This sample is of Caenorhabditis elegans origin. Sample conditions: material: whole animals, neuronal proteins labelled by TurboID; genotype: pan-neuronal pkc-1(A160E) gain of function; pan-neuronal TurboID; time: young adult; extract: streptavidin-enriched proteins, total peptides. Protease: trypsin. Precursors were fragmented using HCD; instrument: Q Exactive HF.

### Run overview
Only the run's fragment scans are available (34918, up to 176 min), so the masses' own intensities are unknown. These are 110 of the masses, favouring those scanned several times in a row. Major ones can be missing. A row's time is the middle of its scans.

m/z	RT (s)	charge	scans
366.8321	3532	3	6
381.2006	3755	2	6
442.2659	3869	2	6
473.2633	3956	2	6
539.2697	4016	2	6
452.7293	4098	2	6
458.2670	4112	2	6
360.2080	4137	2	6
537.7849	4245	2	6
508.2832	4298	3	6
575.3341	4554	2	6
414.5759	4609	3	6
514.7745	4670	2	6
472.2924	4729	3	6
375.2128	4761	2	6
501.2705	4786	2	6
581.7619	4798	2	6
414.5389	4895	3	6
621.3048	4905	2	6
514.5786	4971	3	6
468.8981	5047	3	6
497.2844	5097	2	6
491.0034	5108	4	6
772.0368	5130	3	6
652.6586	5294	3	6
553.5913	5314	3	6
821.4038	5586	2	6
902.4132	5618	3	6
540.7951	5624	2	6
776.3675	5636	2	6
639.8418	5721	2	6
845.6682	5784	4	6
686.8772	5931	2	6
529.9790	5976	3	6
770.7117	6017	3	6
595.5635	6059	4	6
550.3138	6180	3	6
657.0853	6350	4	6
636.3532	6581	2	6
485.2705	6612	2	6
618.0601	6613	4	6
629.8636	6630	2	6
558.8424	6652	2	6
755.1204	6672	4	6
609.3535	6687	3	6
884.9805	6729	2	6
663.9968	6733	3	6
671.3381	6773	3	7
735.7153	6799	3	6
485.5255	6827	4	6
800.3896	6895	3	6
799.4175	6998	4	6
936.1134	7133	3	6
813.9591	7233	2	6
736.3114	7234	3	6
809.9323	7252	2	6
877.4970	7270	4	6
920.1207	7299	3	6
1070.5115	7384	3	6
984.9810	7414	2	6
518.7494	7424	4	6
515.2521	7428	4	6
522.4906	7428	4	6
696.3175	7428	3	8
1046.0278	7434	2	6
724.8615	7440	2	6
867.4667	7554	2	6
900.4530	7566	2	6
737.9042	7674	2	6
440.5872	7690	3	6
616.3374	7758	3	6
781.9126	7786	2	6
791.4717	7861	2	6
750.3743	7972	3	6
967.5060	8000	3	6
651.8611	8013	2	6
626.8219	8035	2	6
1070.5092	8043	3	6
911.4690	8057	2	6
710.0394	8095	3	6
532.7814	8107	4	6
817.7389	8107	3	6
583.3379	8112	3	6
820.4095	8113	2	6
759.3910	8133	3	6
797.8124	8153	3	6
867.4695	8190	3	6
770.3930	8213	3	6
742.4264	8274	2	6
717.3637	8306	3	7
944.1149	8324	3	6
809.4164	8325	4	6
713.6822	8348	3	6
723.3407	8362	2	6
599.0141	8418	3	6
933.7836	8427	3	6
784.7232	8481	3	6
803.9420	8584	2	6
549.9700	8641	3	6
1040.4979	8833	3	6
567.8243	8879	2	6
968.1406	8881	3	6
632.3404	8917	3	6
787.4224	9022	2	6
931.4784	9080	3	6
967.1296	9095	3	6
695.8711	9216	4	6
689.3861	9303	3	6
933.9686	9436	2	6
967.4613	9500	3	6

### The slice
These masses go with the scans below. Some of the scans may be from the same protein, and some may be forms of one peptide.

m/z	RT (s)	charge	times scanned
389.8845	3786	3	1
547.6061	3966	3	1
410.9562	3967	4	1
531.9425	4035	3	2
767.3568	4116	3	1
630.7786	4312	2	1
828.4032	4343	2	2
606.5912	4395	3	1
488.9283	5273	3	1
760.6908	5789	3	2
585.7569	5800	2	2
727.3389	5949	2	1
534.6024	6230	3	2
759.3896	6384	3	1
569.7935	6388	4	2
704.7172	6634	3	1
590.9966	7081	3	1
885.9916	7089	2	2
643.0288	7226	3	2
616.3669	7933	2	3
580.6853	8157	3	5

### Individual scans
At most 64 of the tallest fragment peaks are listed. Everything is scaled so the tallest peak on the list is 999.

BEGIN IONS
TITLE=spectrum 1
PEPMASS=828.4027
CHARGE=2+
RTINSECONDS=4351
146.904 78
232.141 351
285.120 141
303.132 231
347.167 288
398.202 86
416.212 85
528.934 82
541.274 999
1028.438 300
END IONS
Match: GSSAILVNNSGDPPN[Deamidated]GR
Assignment confidence: fairly confident
Other contenders: none
Source protein: SH3 domain-containing GRB2-like protein B1 (CELE_F35A5.8, Q20005)
Fragment ions: y2 (232.141) | y3 (347.167) | y5 (541.274) | y10 (1028.438) | b4 (303.132) | b5 (416.212) | b4-H2O (285.120) | b5-H2O (398.202)

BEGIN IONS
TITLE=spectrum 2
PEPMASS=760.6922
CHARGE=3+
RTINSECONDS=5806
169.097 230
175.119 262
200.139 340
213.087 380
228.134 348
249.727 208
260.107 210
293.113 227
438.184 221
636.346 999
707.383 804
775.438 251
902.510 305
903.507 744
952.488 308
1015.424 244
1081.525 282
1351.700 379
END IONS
Match: NLC[Carbamidomethyl]TEANPDLAESSAAGYQLR
Assignment confidence: fairly confident
Other contenders: none
Source protein: ARID domain-containing protein (let-526, J7SA49)
Fragment ions: y1 (175.119) | y5 (636.346) | y6 (707.383) | y9 (952.488) | y10 (1081.525) | b2 (228.134) | b9 (1015.424) | a2 (200.139) | int(PD) (213.087)

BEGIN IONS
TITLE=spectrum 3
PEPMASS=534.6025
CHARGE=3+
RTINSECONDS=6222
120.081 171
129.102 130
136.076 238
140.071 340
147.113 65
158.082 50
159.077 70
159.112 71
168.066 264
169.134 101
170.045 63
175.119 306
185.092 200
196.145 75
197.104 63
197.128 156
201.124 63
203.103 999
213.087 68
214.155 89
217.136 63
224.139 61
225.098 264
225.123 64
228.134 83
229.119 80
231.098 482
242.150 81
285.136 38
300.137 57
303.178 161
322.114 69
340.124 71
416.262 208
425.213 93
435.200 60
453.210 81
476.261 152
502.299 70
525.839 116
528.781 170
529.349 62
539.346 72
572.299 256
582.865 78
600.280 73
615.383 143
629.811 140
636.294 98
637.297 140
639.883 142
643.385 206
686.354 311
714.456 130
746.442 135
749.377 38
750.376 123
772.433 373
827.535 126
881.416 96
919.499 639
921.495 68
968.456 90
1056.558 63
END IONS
Match: TELDSHFENLLQR
Assignment confidence: confident
Other contenders: none
Source protein: SH3 domain-containing GRB2-like protein B1 (CELE_F35A5.8, Q20005)
Fragment ions: y1 (175.119) | y2 (303.178) | y3 (416.262) | y4 (529.349) | y5 (643.385) | y6 (772.433) | y7 (919.499) | y8 (1056.558) | y8++ (528.781) | y9++ (572.299) | y10++ (629.811) | y11++ (686.354) | b2 (231.098) | b2-H2O (213.087) | a2 (203.103) | int(SH-CO) (197.104) | int(LD-CO) (201.124) | int(LQ-CO) (214.155) | int(SH) (225.098) | int(NL) (228.134) | int(LD) (229.119) | int(LQ) (242.150) | int(HF) (285.136) | int(DSH-H2O) (322.114) | int(DSH) (340.124) | int(LDSH) (453.210) | F immonium (120.081)

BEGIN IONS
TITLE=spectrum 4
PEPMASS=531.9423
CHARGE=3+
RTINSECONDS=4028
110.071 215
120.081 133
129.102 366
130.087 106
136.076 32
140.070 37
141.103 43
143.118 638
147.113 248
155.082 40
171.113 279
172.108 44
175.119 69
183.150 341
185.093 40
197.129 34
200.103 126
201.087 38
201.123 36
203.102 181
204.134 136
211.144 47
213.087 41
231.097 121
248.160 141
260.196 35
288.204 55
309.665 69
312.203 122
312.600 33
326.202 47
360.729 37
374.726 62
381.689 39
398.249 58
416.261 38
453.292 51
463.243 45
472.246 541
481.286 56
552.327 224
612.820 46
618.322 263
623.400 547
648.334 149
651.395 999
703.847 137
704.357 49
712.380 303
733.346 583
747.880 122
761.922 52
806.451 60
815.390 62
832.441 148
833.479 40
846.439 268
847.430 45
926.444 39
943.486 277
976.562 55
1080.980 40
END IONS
Match: VAQAEFDKQSEITK
Assignment confidence: confident
Other contenders: none
Source protein: SH3 domain-containing GRB2-like protein B1 (CELE_F35A5.8, Q20005)
Fragment ions: y1 (147.113) | y2 (248.160) | y7 (833.479) | y10++ (612.820) | y11++ (648.334) | y13++ (747.880) | b2 (171.113) | y1-H2O (129.102) | y1-NH3 (130.087) | y12-NH3++ (703.847) | a2 (143.118) | F immonium (120.081)

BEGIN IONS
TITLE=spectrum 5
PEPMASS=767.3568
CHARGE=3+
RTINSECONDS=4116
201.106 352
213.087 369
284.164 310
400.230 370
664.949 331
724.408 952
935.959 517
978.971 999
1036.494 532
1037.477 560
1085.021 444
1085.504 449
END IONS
Match: MPDSTDEQSRDTVNPVQPQR
Assignment confidence: fairly confident
Other contenders: none
Source protein: Ras-related protein Rab-10 (rab-10, Q94148)
Fragment ions: y3 (400.230) | y6 (724.408) | y17++ (978.971) | y18++ (1036.494) | y19++ (1085.021) | a2 (201.106) | int(PD) (213.087)

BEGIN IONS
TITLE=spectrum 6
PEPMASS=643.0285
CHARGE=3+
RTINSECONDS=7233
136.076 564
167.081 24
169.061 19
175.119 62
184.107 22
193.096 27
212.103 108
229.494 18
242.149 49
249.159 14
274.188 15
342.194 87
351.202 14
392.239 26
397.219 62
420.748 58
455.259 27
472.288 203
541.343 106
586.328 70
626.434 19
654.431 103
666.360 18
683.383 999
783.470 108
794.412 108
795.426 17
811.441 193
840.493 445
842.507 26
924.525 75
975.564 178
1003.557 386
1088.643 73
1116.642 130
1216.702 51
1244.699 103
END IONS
Match: RLLSAIEGYLQPNPTVR
Assignment confidence: confident
Other contenders: none
Source protein: SH3 domain-containing GRB2-like protein B1 (CELE_F35A5.8, Q20005)
Fragment ions: y1 (175.119) | y2 (274.188) | y4 (472.288) | y5 (586.328) | y6 (683.383) | y6++ (342.194) | y7 (811.441) | y8 (924.525) | b5 (541.343) | b6 (654.431) | b7 (783.470) | b7++ (392.239) | b8 (840.493) | b8++ (420.748) | b9 (1003.557) | b10 (1116.642) | b11 (1244.699) | y4-NH3 (455.259) | y6-NH3 (666.360) | y7-NH3 (794.412) | y7-H2O++ (397.219) | a6 (626.434) | a9 (975.564) | a10 (1088.643) | a11 (1216.702) | int(PN-CO) (184.107) | int(PN) (212.103) | int(LQ) (242.149) | Y immonium (136.076)

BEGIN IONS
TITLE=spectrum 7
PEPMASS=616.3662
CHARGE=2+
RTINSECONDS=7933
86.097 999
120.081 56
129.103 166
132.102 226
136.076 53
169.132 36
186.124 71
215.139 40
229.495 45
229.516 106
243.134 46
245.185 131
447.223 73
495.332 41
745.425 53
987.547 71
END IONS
Match: GKLPVSYIELL
Assignment confidence: confident
Other contenders: none
Source protein: SH3 domain-containing GRB2-like protein B1 (CELE_F35A5.8, Q20005)
Fragment ions: y1 (132.102) | y2 (245.185) | b2 (186.124) | b5 (495.332) | b7 (745.425) | b9 (987.547) | int(IE-CO) (215.139) | int(IE) (243.134) | int(PVSY) (447.223) | L/I immonium (86.097) | Y immonium (136.076)

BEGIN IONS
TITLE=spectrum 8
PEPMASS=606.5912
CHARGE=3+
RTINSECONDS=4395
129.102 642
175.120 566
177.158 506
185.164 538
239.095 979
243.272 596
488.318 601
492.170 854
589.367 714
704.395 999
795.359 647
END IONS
Match: MEMHHDSDMDTTLVR
Assignment confidence: fairly confident
Other contenders: none
Source protein: T-complex protein 1 subunit zeta (cct-6, P46550)
Fragment ions: y1 (175.120) | y4 (488.318) | y5 (589.367) | y6 (704.395) | b8++ (492.170)

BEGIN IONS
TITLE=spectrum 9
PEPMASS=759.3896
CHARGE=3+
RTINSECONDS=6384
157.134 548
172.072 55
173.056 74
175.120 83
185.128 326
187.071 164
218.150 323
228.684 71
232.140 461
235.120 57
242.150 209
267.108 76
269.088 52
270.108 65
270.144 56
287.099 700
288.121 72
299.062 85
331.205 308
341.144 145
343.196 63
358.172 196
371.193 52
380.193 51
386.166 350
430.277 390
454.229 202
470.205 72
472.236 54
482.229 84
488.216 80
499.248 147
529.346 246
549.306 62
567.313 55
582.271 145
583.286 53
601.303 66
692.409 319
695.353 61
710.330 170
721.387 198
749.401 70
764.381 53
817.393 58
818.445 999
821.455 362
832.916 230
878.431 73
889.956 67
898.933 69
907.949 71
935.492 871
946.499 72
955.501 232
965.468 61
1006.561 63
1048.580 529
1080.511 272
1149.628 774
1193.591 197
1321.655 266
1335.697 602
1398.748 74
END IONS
Match: DGNVLLHEMAIQHPTASMIAK
Assignment confidence: confident
Other contenders: none
Source protein: T-complex protein 1 subunit zeta (cct-6, P46550)
Fragment ions: y2 (218.150) | y5 (549.306) | y7 (721.387) | y8 (818.445) | y9 (955.501) | y14++ (764.381) | y15++ (832.916) | b2 (173.056) | b3 (287.099) | b4 (386.166) | b5 (499.248) | b7 (749.401) | b8 (878.431) | b10 (1080.511) | b11 (1193.591) | b12 (1321.655) | b17++ (907.949) | b3-H2O (269.088) | b5-NH3 (482.229) | b17-H2O++ (898.933) | a4 (358.172) | int(PTA) (270.144) | int(LHE) (380.193) | int(PTASM) (488.216) | int(PTASMI) (601.303)

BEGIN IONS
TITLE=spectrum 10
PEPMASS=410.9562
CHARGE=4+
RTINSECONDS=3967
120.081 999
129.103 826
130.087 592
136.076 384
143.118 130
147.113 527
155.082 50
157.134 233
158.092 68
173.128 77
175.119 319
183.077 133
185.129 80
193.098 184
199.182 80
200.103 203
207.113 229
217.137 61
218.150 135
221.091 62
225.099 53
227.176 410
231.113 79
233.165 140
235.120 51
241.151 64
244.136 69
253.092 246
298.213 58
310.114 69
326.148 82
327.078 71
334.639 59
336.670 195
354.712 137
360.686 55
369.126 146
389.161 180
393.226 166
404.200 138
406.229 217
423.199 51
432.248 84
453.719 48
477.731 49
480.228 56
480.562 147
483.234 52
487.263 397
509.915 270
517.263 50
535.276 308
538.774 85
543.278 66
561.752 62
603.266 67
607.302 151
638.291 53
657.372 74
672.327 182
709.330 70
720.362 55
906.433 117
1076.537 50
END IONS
Match: IAQDHGISFHETSAK
Assignment confidence: confident
Other contenders: none
Source protein: Ras-related protein Rab-10 (rab-10, Q94148)
Fragment ions: y1 (147.113) | y2 (218.150) | y4 (406.229) | y5 (535.276) | y6 (672.327) | y6++ (336.670) | y8 (906.433) | y8++ (453.719) | y10 (1076.537) | y10++ (538.774) | y11++ (607.302) | y14+++ (509.915) | b2 (185.129) | y1-H2O (129.103) | y1-NH3 (130.087) | y5-H2O (517.263) | a2 (157.134) | int(DHG) (310.114) | int(DHGI) (423.199) | F immonium (120.081)

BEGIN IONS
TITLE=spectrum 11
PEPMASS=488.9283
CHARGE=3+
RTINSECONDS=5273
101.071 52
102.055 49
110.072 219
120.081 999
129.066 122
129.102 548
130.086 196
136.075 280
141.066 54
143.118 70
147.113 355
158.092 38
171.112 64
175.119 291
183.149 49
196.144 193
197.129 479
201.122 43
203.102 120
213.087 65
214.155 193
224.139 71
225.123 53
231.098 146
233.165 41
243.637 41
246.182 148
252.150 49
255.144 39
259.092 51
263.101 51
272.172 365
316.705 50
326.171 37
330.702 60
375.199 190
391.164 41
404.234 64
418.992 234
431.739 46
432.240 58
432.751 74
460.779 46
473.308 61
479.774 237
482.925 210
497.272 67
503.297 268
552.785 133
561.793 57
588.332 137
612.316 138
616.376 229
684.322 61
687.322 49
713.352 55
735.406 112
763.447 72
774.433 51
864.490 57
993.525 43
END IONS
Match: QLTEETFLKAER
Assignment confidence: confident
Other contenders: none
Source protein: SH3 domain-containing GRB2-like protein B1 (CELE_F35A5.8, Q20005)
Fragment ions: y1 (175.119) | y3 (375.199) | y4 (503.297) | y4++ (252.150) | y5 (616.376) | y6 (763.447) | y7 (864.490) | y7++ (432.751) | y8 (993.525) | y8++ (497.272) | y9++ (561.793) | y10++ (612.316) | y1-NH3 (158.092) | y4-NH3++ (243.637) | y9-H2O++ (552.785) | b2-H2O (224.139) | b2-NH3 (225.123) | b3-NH3 (326.171) | b6-H2O (684.322) | a1 (101.071) | a2 (214.155) | prec-H2O+++ (482.925) | int(TE-CO) (203.102) | int(TE-H2O) (213.087) | int(TE) (231.098) | int(EE) (259.092) | E immonium (102.055) | F immonium (120.081)

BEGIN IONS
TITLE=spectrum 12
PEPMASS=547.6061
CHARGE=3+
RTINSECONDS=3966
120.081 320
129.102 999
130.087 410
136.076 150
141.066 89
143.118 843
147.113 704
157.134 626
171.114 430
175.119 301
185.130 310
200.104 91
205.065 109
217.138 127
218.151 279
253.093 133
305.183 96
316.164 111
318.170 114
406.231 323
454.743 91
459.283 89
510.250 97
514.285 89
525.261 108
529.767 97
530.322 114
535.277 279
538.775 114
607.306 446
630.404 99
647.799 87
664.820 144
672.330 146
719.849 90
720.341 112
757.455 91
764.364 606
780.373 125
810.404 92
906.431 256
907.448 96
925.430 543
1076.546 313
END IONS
Same neutral mass as scan 10, at another charge and at about the same time. Recurring here: scan 10's y2, y4, y5, y6, y8, y10, y10++ and y11++.
Match: IAQDHGISFHETSAK
Assignment confidence: confident
Other contenders: none
Source protein: Ras-related protein Rab-10 (rab-10, Q94148)
Fragment ions: y1 (147.113) | y2 (218.151) | y3 (305.183) | y4 (406.231) | y5 (535.277) | y6 (672.330) | y8 (906.431) | y10 (1076.546) | y10++ (538.775) | y11++ (607.306) | y12++ (664.820) | y14++ (764.364) | b2 (185.130) | y1-H2O (129.102) | y1-NH3 (130.087) | y10-H2O++ (529.767) | y13-H2O++ (719.849) | y13-NH3++ (720.341) | a2 (157.134) | int(GI-CO) (143.118) | int(GI) (171.114) | int(AQ) (200.104) | int(DH) (253.093) | F immonium (120.081)

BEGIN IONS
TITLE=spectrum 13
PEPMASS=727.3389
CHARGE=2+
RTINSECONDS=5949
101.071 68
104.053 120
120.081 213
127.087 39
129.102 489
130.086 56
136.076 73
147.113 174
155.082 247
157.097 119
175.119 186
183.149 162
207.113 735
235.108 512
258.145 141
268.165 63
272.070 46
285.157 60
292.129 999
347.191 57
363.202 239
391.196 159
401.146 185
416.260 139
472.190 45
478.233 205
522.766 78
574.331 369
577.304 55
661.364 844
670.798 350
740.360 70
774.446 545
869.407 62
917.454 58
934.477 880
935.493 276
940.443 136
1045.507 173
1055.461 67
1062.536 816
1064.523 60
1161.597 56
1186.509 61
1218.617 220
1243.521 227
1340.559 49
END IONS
Match: LPGMDAEYVMAEK
Assignment confidence: confident
Other contenders: none
Source protein: SH3 domain-containing GRB2-like protein B1 (CELE_F35A5.8, Q20005)
Fragment ions: y1 (147.113) | y3 (347.191) | y4 (478.233) | y5 (577.304) | y6 (740.360) | y7 (869.407) | y8 (940.443) | y9 (1055.461) | y10 (1186.509) | y11 (1243.521) | y12++ (670.798) | b3 (268.165) | y1-H2O (129.102) | y1-NH3 (130.086) | y2-H2O (258.145) | a2 (183.149) | M immonium (104.053) | Y immonium (136.076)
Likely co-fragmented peptide: SFGVQC[Carbamidomethyl]LSGTGALR/2 at m/z 726.86, with y1 (175.119) | b2 (235.108) | b3 (292.129) | b4 (391.196) | y4 (416.260) | y6 (574.331) | y7 (661.364) | y8 (774.446) | y9 (934.477) | y10 (1062.536) | y11 (1161.597) | y12 (1218.617)

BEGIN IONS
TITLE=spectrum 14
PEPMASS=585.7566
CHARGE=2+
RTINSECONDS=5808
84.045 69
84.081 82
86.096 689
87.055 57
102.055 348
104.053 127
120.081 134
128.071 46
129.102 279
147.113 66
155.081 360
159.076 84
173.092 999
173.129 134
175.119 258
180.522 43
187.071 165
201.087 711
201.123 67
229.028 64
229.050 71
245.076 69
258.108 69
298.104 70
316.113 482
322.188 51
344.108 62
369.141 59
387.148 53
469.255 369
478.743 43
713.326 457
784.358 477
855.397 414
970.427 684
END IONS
Match: AEDAAEDFFR
Assignment confidence: confident
Other contenders: none
Source protein: Surfeit locus protein 4 homolog (sft-4, Q18864)
Fragment ions: y1 (175.119) | y2 (322.188) | y3 (469.255) | y5 (713.326) | y6 (784.358) | y7 (855.397) | y8 (970.427) | b2 (201.087) | b3 (316.113) | b4 (387.148) | b3-H2O (298.104) | b4-H2O (369.141) | a2 (173.092) | int(DA-CO) (159.076) | int(DA) (187.071) | int(ED) (245.076) | int(DAA) (258.108) | E-H2O immonium (84.045) | E immonium (102.055) | F immonium (120.081)

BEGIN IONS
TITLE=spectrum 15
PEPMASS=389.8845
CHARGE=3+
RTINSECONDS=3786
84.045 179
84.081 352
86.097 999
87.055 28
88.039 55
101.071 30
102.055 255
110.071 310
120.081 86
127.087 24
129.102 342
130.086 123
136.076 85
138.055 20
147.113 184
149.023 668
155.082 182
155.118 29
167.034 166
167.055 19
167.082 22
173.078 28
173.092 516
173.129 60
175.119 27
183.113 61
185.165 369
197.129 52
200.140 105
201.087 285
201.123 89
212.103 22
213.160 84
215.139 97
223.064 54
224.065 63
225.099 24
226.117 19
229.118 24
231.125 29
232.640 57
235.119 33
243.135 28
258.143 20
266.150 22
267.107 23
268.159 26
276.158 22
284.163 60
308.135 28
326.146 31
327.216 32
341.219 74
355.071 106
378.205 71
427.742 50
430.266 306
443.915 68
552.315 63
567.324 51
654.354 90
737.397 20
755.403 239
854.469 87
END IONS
Match: AELVTSHPSVK
Assignment confidence: confident
Other contenders: none
Source protein: Glutathione-independent glyoxalase DJR-1.1 (djr-1.1, P90994)
Fragment ions: y1 (147.113) | y4 (430.266) | y5 (567.324) | y5++ (284.163) | y6 (654.354) | y7 (755.403) | y7++ (378.205) | y8 (854.469) | y8++ (427.742) | b2 (201.087) | y1-H2O (129.102) | y1-NH3 (130.086) | y7-H2O (737.397) | a2 (173.092) | int(VT-CO) (173.129) | int(VT-H2O) (183.113) | int(LV-CO) (185.165) | int(VT) (201.123) | int(LV) (213.160) | int(EL-CO) (215.139) | int(SH) (225.099) | int(HP) (235.119) | int(EL) (243.135) | int(TSH-H2O) (308.135) | int(TSH) (326.146) | E-H2O immonium (84.045) | K-NH3 immonium (84.081) | L/I immonium (86.097) | E immonium (102.055) | H immonium (110.071)

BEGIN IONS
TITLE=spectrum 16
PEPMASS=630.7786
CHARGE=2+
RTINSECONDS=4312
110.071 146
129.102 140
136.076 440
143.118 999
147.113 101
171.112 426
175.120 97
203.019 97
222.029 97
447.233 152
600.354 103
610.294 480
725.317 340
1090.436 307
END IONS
Match: GISDYDYGQSR
Assignment confidence: confident
Other contenders: none
Source protein: Winged helix-turn-helix domain-containing protein (CELE_H14E04.2, H2L0A6)
Fragment ions: y1 (175.120) | y4 (447.233) | y5 (610.294) | y6 (725.317) | y9 (1090.436) | b2 (171.112) | a2 (143.118) | Y immonium (136.076)

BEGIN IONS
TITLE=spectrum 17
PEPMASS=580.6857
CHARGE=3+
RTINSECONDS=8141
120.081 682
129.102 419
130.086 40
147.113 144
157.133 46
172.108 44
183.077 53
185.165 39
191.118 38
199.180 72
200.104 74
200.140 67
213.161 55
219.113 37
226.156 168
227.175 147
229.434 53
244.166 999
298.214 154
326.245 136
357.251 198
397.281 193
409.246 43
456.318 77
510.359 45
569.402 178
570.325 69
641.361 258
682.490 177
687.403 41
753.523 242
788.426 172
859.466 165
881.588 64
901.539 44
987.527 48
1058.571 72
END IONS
Match: AKLGAEAFAQALLVIPK
Assignment confidence: confident
Other contenders: none
Source protein: T-complex protein 1 subunit zeta (cct-6, P46550)
Fragment ions: y1 (147.113) | y2 (244.166) | y3 (357.251) | y4 (456.318) | y5 (569.402) | y6 (682.490) | y7 (753.523) | y8 (881.588) | b2 (200.140) | b6 (570.325) | b7 (641.361) | b8 (788.426) | b9 (859.466) | b10 (987.527) | b11 (1058.571) | y1-H2O (129.102) | y1-NH3 (130.086) | y2-H2O (226.156) | int(AQ-CO) (172.108) | int(LV-CO) (185.165) | int(AF-CO) (191.118) | int(LL-CO) (199.180) | int(AQ) (200.104) | int(LV) (213.161) | int(AF) (219.113) | int(LL) (227.175) | int(ALL) (298.214) | int(LLV) (326.245) | int(ALLV) (397.281) | F immonium (120.081)

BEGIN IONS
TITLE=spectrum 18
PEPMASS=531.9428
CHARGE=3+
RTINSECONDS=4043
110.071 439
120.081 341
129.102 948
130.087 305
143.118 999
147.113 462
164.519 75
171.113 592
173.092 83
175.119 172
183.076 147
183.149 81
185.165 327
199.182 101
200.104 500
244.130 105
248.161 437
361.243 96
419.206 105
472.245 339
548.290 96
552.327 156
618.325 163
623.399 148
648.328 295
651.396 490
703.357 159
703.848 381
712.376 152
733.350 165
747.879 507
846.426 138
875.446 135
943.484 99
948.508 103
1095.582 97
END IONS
The same precursor as scan 4 and at about the same time. Shared peaks include that scan's b2, y1, y2, y11++ and y13++.
Match: VAQAEFDKQSEITK
Assignment confidence: confident
Other contenders: none
Source protein: SH3 domain-containing GRB2-like protein B1 (CELE_F35A5.8, Q20005)
Fragment ions: y1 (147.113) | y2 (248.161) | y3 (361.243) | y8 (948.508) | y9 (1095.582) | y9++ (548.290) | y11++ (648.328) | y13++ (747.879) | b2 (171.113) | y1-H2O (129.102) | y1-NH3 (130.087) | y12-H2O++ (703.357) | y12-NH3++ (703.848) | a2 (143.118) | int(AQ) (200.104) | int(DK) (244.130) | F immonium (120.081)

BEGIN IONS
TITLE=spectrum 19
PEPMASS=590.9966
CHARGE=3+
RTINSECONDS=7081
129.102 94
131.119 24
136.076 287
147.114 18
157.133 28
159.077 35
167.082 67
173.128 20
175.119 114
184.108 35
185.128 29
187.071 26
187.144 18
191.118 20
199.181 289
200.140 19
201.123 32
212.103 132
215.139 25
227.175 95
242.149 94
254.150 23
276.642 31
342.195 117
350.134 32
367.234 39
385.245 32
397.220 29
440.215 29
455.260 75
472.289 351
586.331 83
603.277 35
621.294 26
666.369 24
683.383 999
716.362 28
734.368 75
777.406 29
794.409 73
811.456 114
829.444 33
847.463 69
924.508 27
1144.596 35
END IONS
Against scan 6, the neutral mass is about 156.10 Da lighter. Shared peaks include scan 6's y1, y4, y5, y6 and y6++. Moved by the same mass: that scan's b5 to 385.245 (b4 here), b9 to 847.463 (b8 here).
Match: LLSAIEGYLQPNPTVR
Assignment confidence: confident
Other contenders: none
Source protein: SH3 domain-containing GRB2-like protein B1 (CELE_F35A5.8, Q20005)
Fragment ions: y1 (175.119) | y4 (472.289) | y5 (586.331) | y6 (683.383) | y6++ (342.195) | y10 (1144.596) | y15++ (829.444) | b2 (227.175) | b4 (385.245) | b8 (847.463) | y4-NH3 (455.260) | y7-NH3 (794.409) | y7-H2O++ (397.220) | b4-H2O (367.234) | a2 (199.181) | int(AI-CO) (157.133) | int(SA) (159.077) | int(LS-CO) (173.128) | int(PN-CO) (184.108) | int(AI) (185.128) | int(EG) (187.071) | int(LS) (201.123) | int(PN) (212.103) | int(LQ) (242.149) | int(EGY) (350.134) | Y immonium (136.076)

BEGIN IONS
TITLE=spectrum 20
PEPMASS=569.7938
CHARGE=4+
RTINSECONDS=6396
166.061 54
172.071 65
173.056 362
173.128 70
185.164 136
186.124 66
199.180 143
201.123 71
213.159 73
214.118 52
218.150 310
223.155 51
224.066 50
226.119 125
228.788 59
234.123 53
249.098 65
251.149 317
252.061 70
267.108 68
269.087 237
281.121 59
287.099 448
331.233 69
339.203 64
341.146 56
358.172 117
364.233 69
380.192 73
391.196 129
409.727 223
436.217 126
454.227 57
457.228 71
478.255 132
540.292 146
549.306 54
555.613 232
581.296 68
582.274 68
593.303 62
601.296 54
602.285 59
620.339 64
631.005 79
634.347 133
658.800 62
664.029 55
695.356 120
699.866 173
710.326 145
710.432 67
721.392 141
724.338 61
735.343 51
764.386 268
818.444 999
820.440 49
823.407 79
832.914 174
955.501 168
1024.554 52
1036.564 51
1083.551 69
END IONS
The same neutral mass as scan 9, at another charge and at about the same time. Shared peaks include that scan's b3, y2, y5, y7, y8, y9, y14++ and y15++.
Match: DGNVLLHEMAIQHPTASMIAK
Assignment confidence: confident
Other contenders: none
Source protein: T-complex protein 1 subunit zeta (cct-6, P46550)
Fragment ions: y2 (218.150) | y3 (331.233) | y5 (549.306) | y6 (620.339) | y7 (721.392) | y8 (818.444) | y8++ (409.727) | y9 (955.501) | y9++ (478.255) | y10 (1083.551) | y12++ (634.347) | y13++ (699.866) | y14++ (764.386) | y15++ (832.914) | y15+++ (555.613) | y16+++ (593.303) | y17+++ (631.005) | y18+++ (664.029) | b2 (173.056) | b3 (287.099) | y2-NH3 (201.123) | b3-H2O (269.087) | int(GN) (172.071) | int(VL-CO) (185.164) | int(NV-CO) (186.124) | int(VL) (213.159) | int(NV) (214.118) | int(LH-CO) (223.155) | int(HE-H2O) (249.098) | int(LH) (251.149) | int(HE) (267.108) | int(LLH) (364.233) | int(LHE) (380.192)

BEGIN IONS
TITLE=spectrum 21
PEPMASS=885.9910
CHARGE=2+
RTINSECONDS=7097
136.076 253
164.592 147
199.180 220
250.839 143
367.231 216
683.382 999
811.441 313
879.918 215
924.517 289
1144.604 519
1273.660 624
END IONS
Against scan 6, this peptide measures about 156.10 Da lighter. Shared peaks include that scan's y6, y7 and y8.
Match: LLSAIEGYLQPNPTVR
Assignment confidence: fairly confident
Other contenders: none
Source protein: SH3 domain-containing GRB2-like protein B1 (CELE_F35A5.8, Q20005)
Fragment ions: y6 (683.382) | y7 (811.441) | y8 (924.517) | y10 (1144.604) | y11 (1273.660) | b4-H2O (367.231) | a2 (199.180) | Y immonium (136.076)

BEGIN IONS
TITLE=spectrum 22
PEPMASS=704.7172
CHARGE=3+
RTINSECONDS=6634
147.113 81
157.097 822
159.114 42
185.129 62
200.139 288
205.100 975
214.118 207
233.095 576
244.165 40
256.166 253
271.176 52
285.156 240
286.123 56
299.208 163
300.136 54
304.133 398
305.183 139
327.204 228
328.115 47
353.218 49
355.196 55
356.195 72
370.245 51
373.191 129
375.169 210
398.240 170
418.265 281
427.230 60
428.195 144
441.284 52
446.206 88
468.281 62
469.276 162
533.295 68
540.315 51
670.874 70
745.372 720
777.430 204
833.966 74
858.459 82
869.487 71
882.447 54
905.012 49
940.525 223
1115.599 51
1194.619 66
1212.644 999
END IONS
Match: TMAAAIAAAKPSGLLPDDLGTK
Assignment confidence: confident
Other contenders: none
Source protein: SH3 domain-containing GRB2-like protein B1 (CELE_F35A5.8, Q20005)
Fragment ions: y1 (147.113) | y3 (305.183) | y4 (418.265) | y5 (533.295) | y7 (745.372) | y7++ (373.191) | y8 (858.459) | y11 (1115.599) | y12 (1212.644) | y13++ (670.874) | y16++ (777.430) | y17++ (833.966) | y18++ (869.487) | y19++ (905.012) | y20++ (940.525) | b2 (233.095) | b3 (304.133) | b4 (375.169) | b5 (446.206) | y12-H2O (1194.619) | b3-H2O (286.123) | b5-H2O (428.195) | a2 (205.100) | int(AI) (185.129) | int(AK) (200.139) | int(AAA) (214.118) | int(AAI) (256.166) | int(AAK) (271.176) | int(AAAI) (327.204) | int(PDD) (328.115) | int(PSGL) (355.196) | int(PSGLL) (468.281)

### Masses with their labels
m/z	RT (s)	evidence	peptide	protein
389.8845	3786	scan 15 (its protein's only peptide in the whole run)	AELVTSHPSVK	djr-1.1 (rests on one peptide)
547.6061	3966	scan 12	IAQDHGISFHETSAK	rab-10
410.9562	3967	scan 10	IAQDHGISFHETSAK	rab-10
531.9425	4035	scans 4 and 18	VAQAEFDKQSEITK	SH3 domain-containing GRB2-like protein B1 (Q20005)
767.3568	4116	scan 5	MPDSTDEQSRDTVNPVQPQR	rab-10
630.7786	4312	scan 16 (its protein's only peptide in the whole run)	GISDYDYGQSR	Winged helix-turn-helix domain-containing protein (H2L0A6) (rests on one peptide)
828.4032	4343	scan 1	GSSAILVNNSGDPPN[Deamidated]GR	SH3 domain-containing GRB2-like protein B1 (Q20005)
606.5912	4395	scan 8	MEMHHDSDMDTTLVR	cct-6
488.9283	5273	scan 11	QLTEETFLKAER	SH3 domain-containing GRB2-like protein B1 (Q20005)
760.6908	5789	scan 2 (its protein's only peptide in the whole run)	NLC[Carbamidomethyl]TEANPDLAESSAAGYQLR	let-526 (rests on one peptide)
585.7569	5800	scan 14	AEDAAEDFFR	sft-4
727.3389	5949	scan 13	LPGMDAEYVMAEK	SH3 domain-containing GRB2-like protein B1 (Q20005)
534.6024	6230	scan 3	TELDSHFENLLQR	SH3 domain-containing GRB2-like protein B1 (Q20005)
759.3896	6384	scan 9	DGNVLLHEMAIQHPTASMIAK	cct-6
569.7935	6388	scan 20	DGNVLLHEMAIQHPTASMIAK	cct-6
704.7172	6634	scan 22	TMAAAIAAAKPSGLLPDDLGTK	SH3 domain-containing GRB2-like protein B1 (Q20005)
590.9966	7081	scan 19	LLSAIEGYLQPNPTVR	SH3 domain-containing GRB2-like protein B1 (Q20005)
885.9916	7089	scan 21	LLSAIEGYLQPNPTVR	SH3 domain-containing GRB2-like protein B1 (Q20005)
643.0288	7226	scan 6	RLLSAIEGYLQPNPTVR	SH3 domain-containing GRB2-like protein B1 (Q20005)
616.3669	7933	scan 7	GKLPVSYIELL	SH3 domain-containing GRB2-like protein B1 (Q20005)
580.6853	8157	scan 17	AKLGAEAFAQALLVIPK	cct-6

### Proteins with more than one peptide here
- Scans 1, 3, 4, 6, 7, 11, 13, 18, 19, 21 and 22: 9 peptides of SH3 domain-containing GRB2-like protein B1 (CELE_F35A5.8, Q20005). These scans cover residues 21-45, 55-71, 209-222, 272-310, 339-351 and 356-366 of its 366 residues.
- Scans 5, 10 and 12: 2 peptides of Ras-related protein Rab-10 (rab-10, Q94148). These scans cover residues 140-154 and 174-193 of its 201 residues.
- Scans 8, 9, 17 and 20: 3 peptides of T-complex protein 1 subunit zeta (cct-6, P46550). These scans cover residues 59-79, 194-208 and 437-453 of its 539 residues.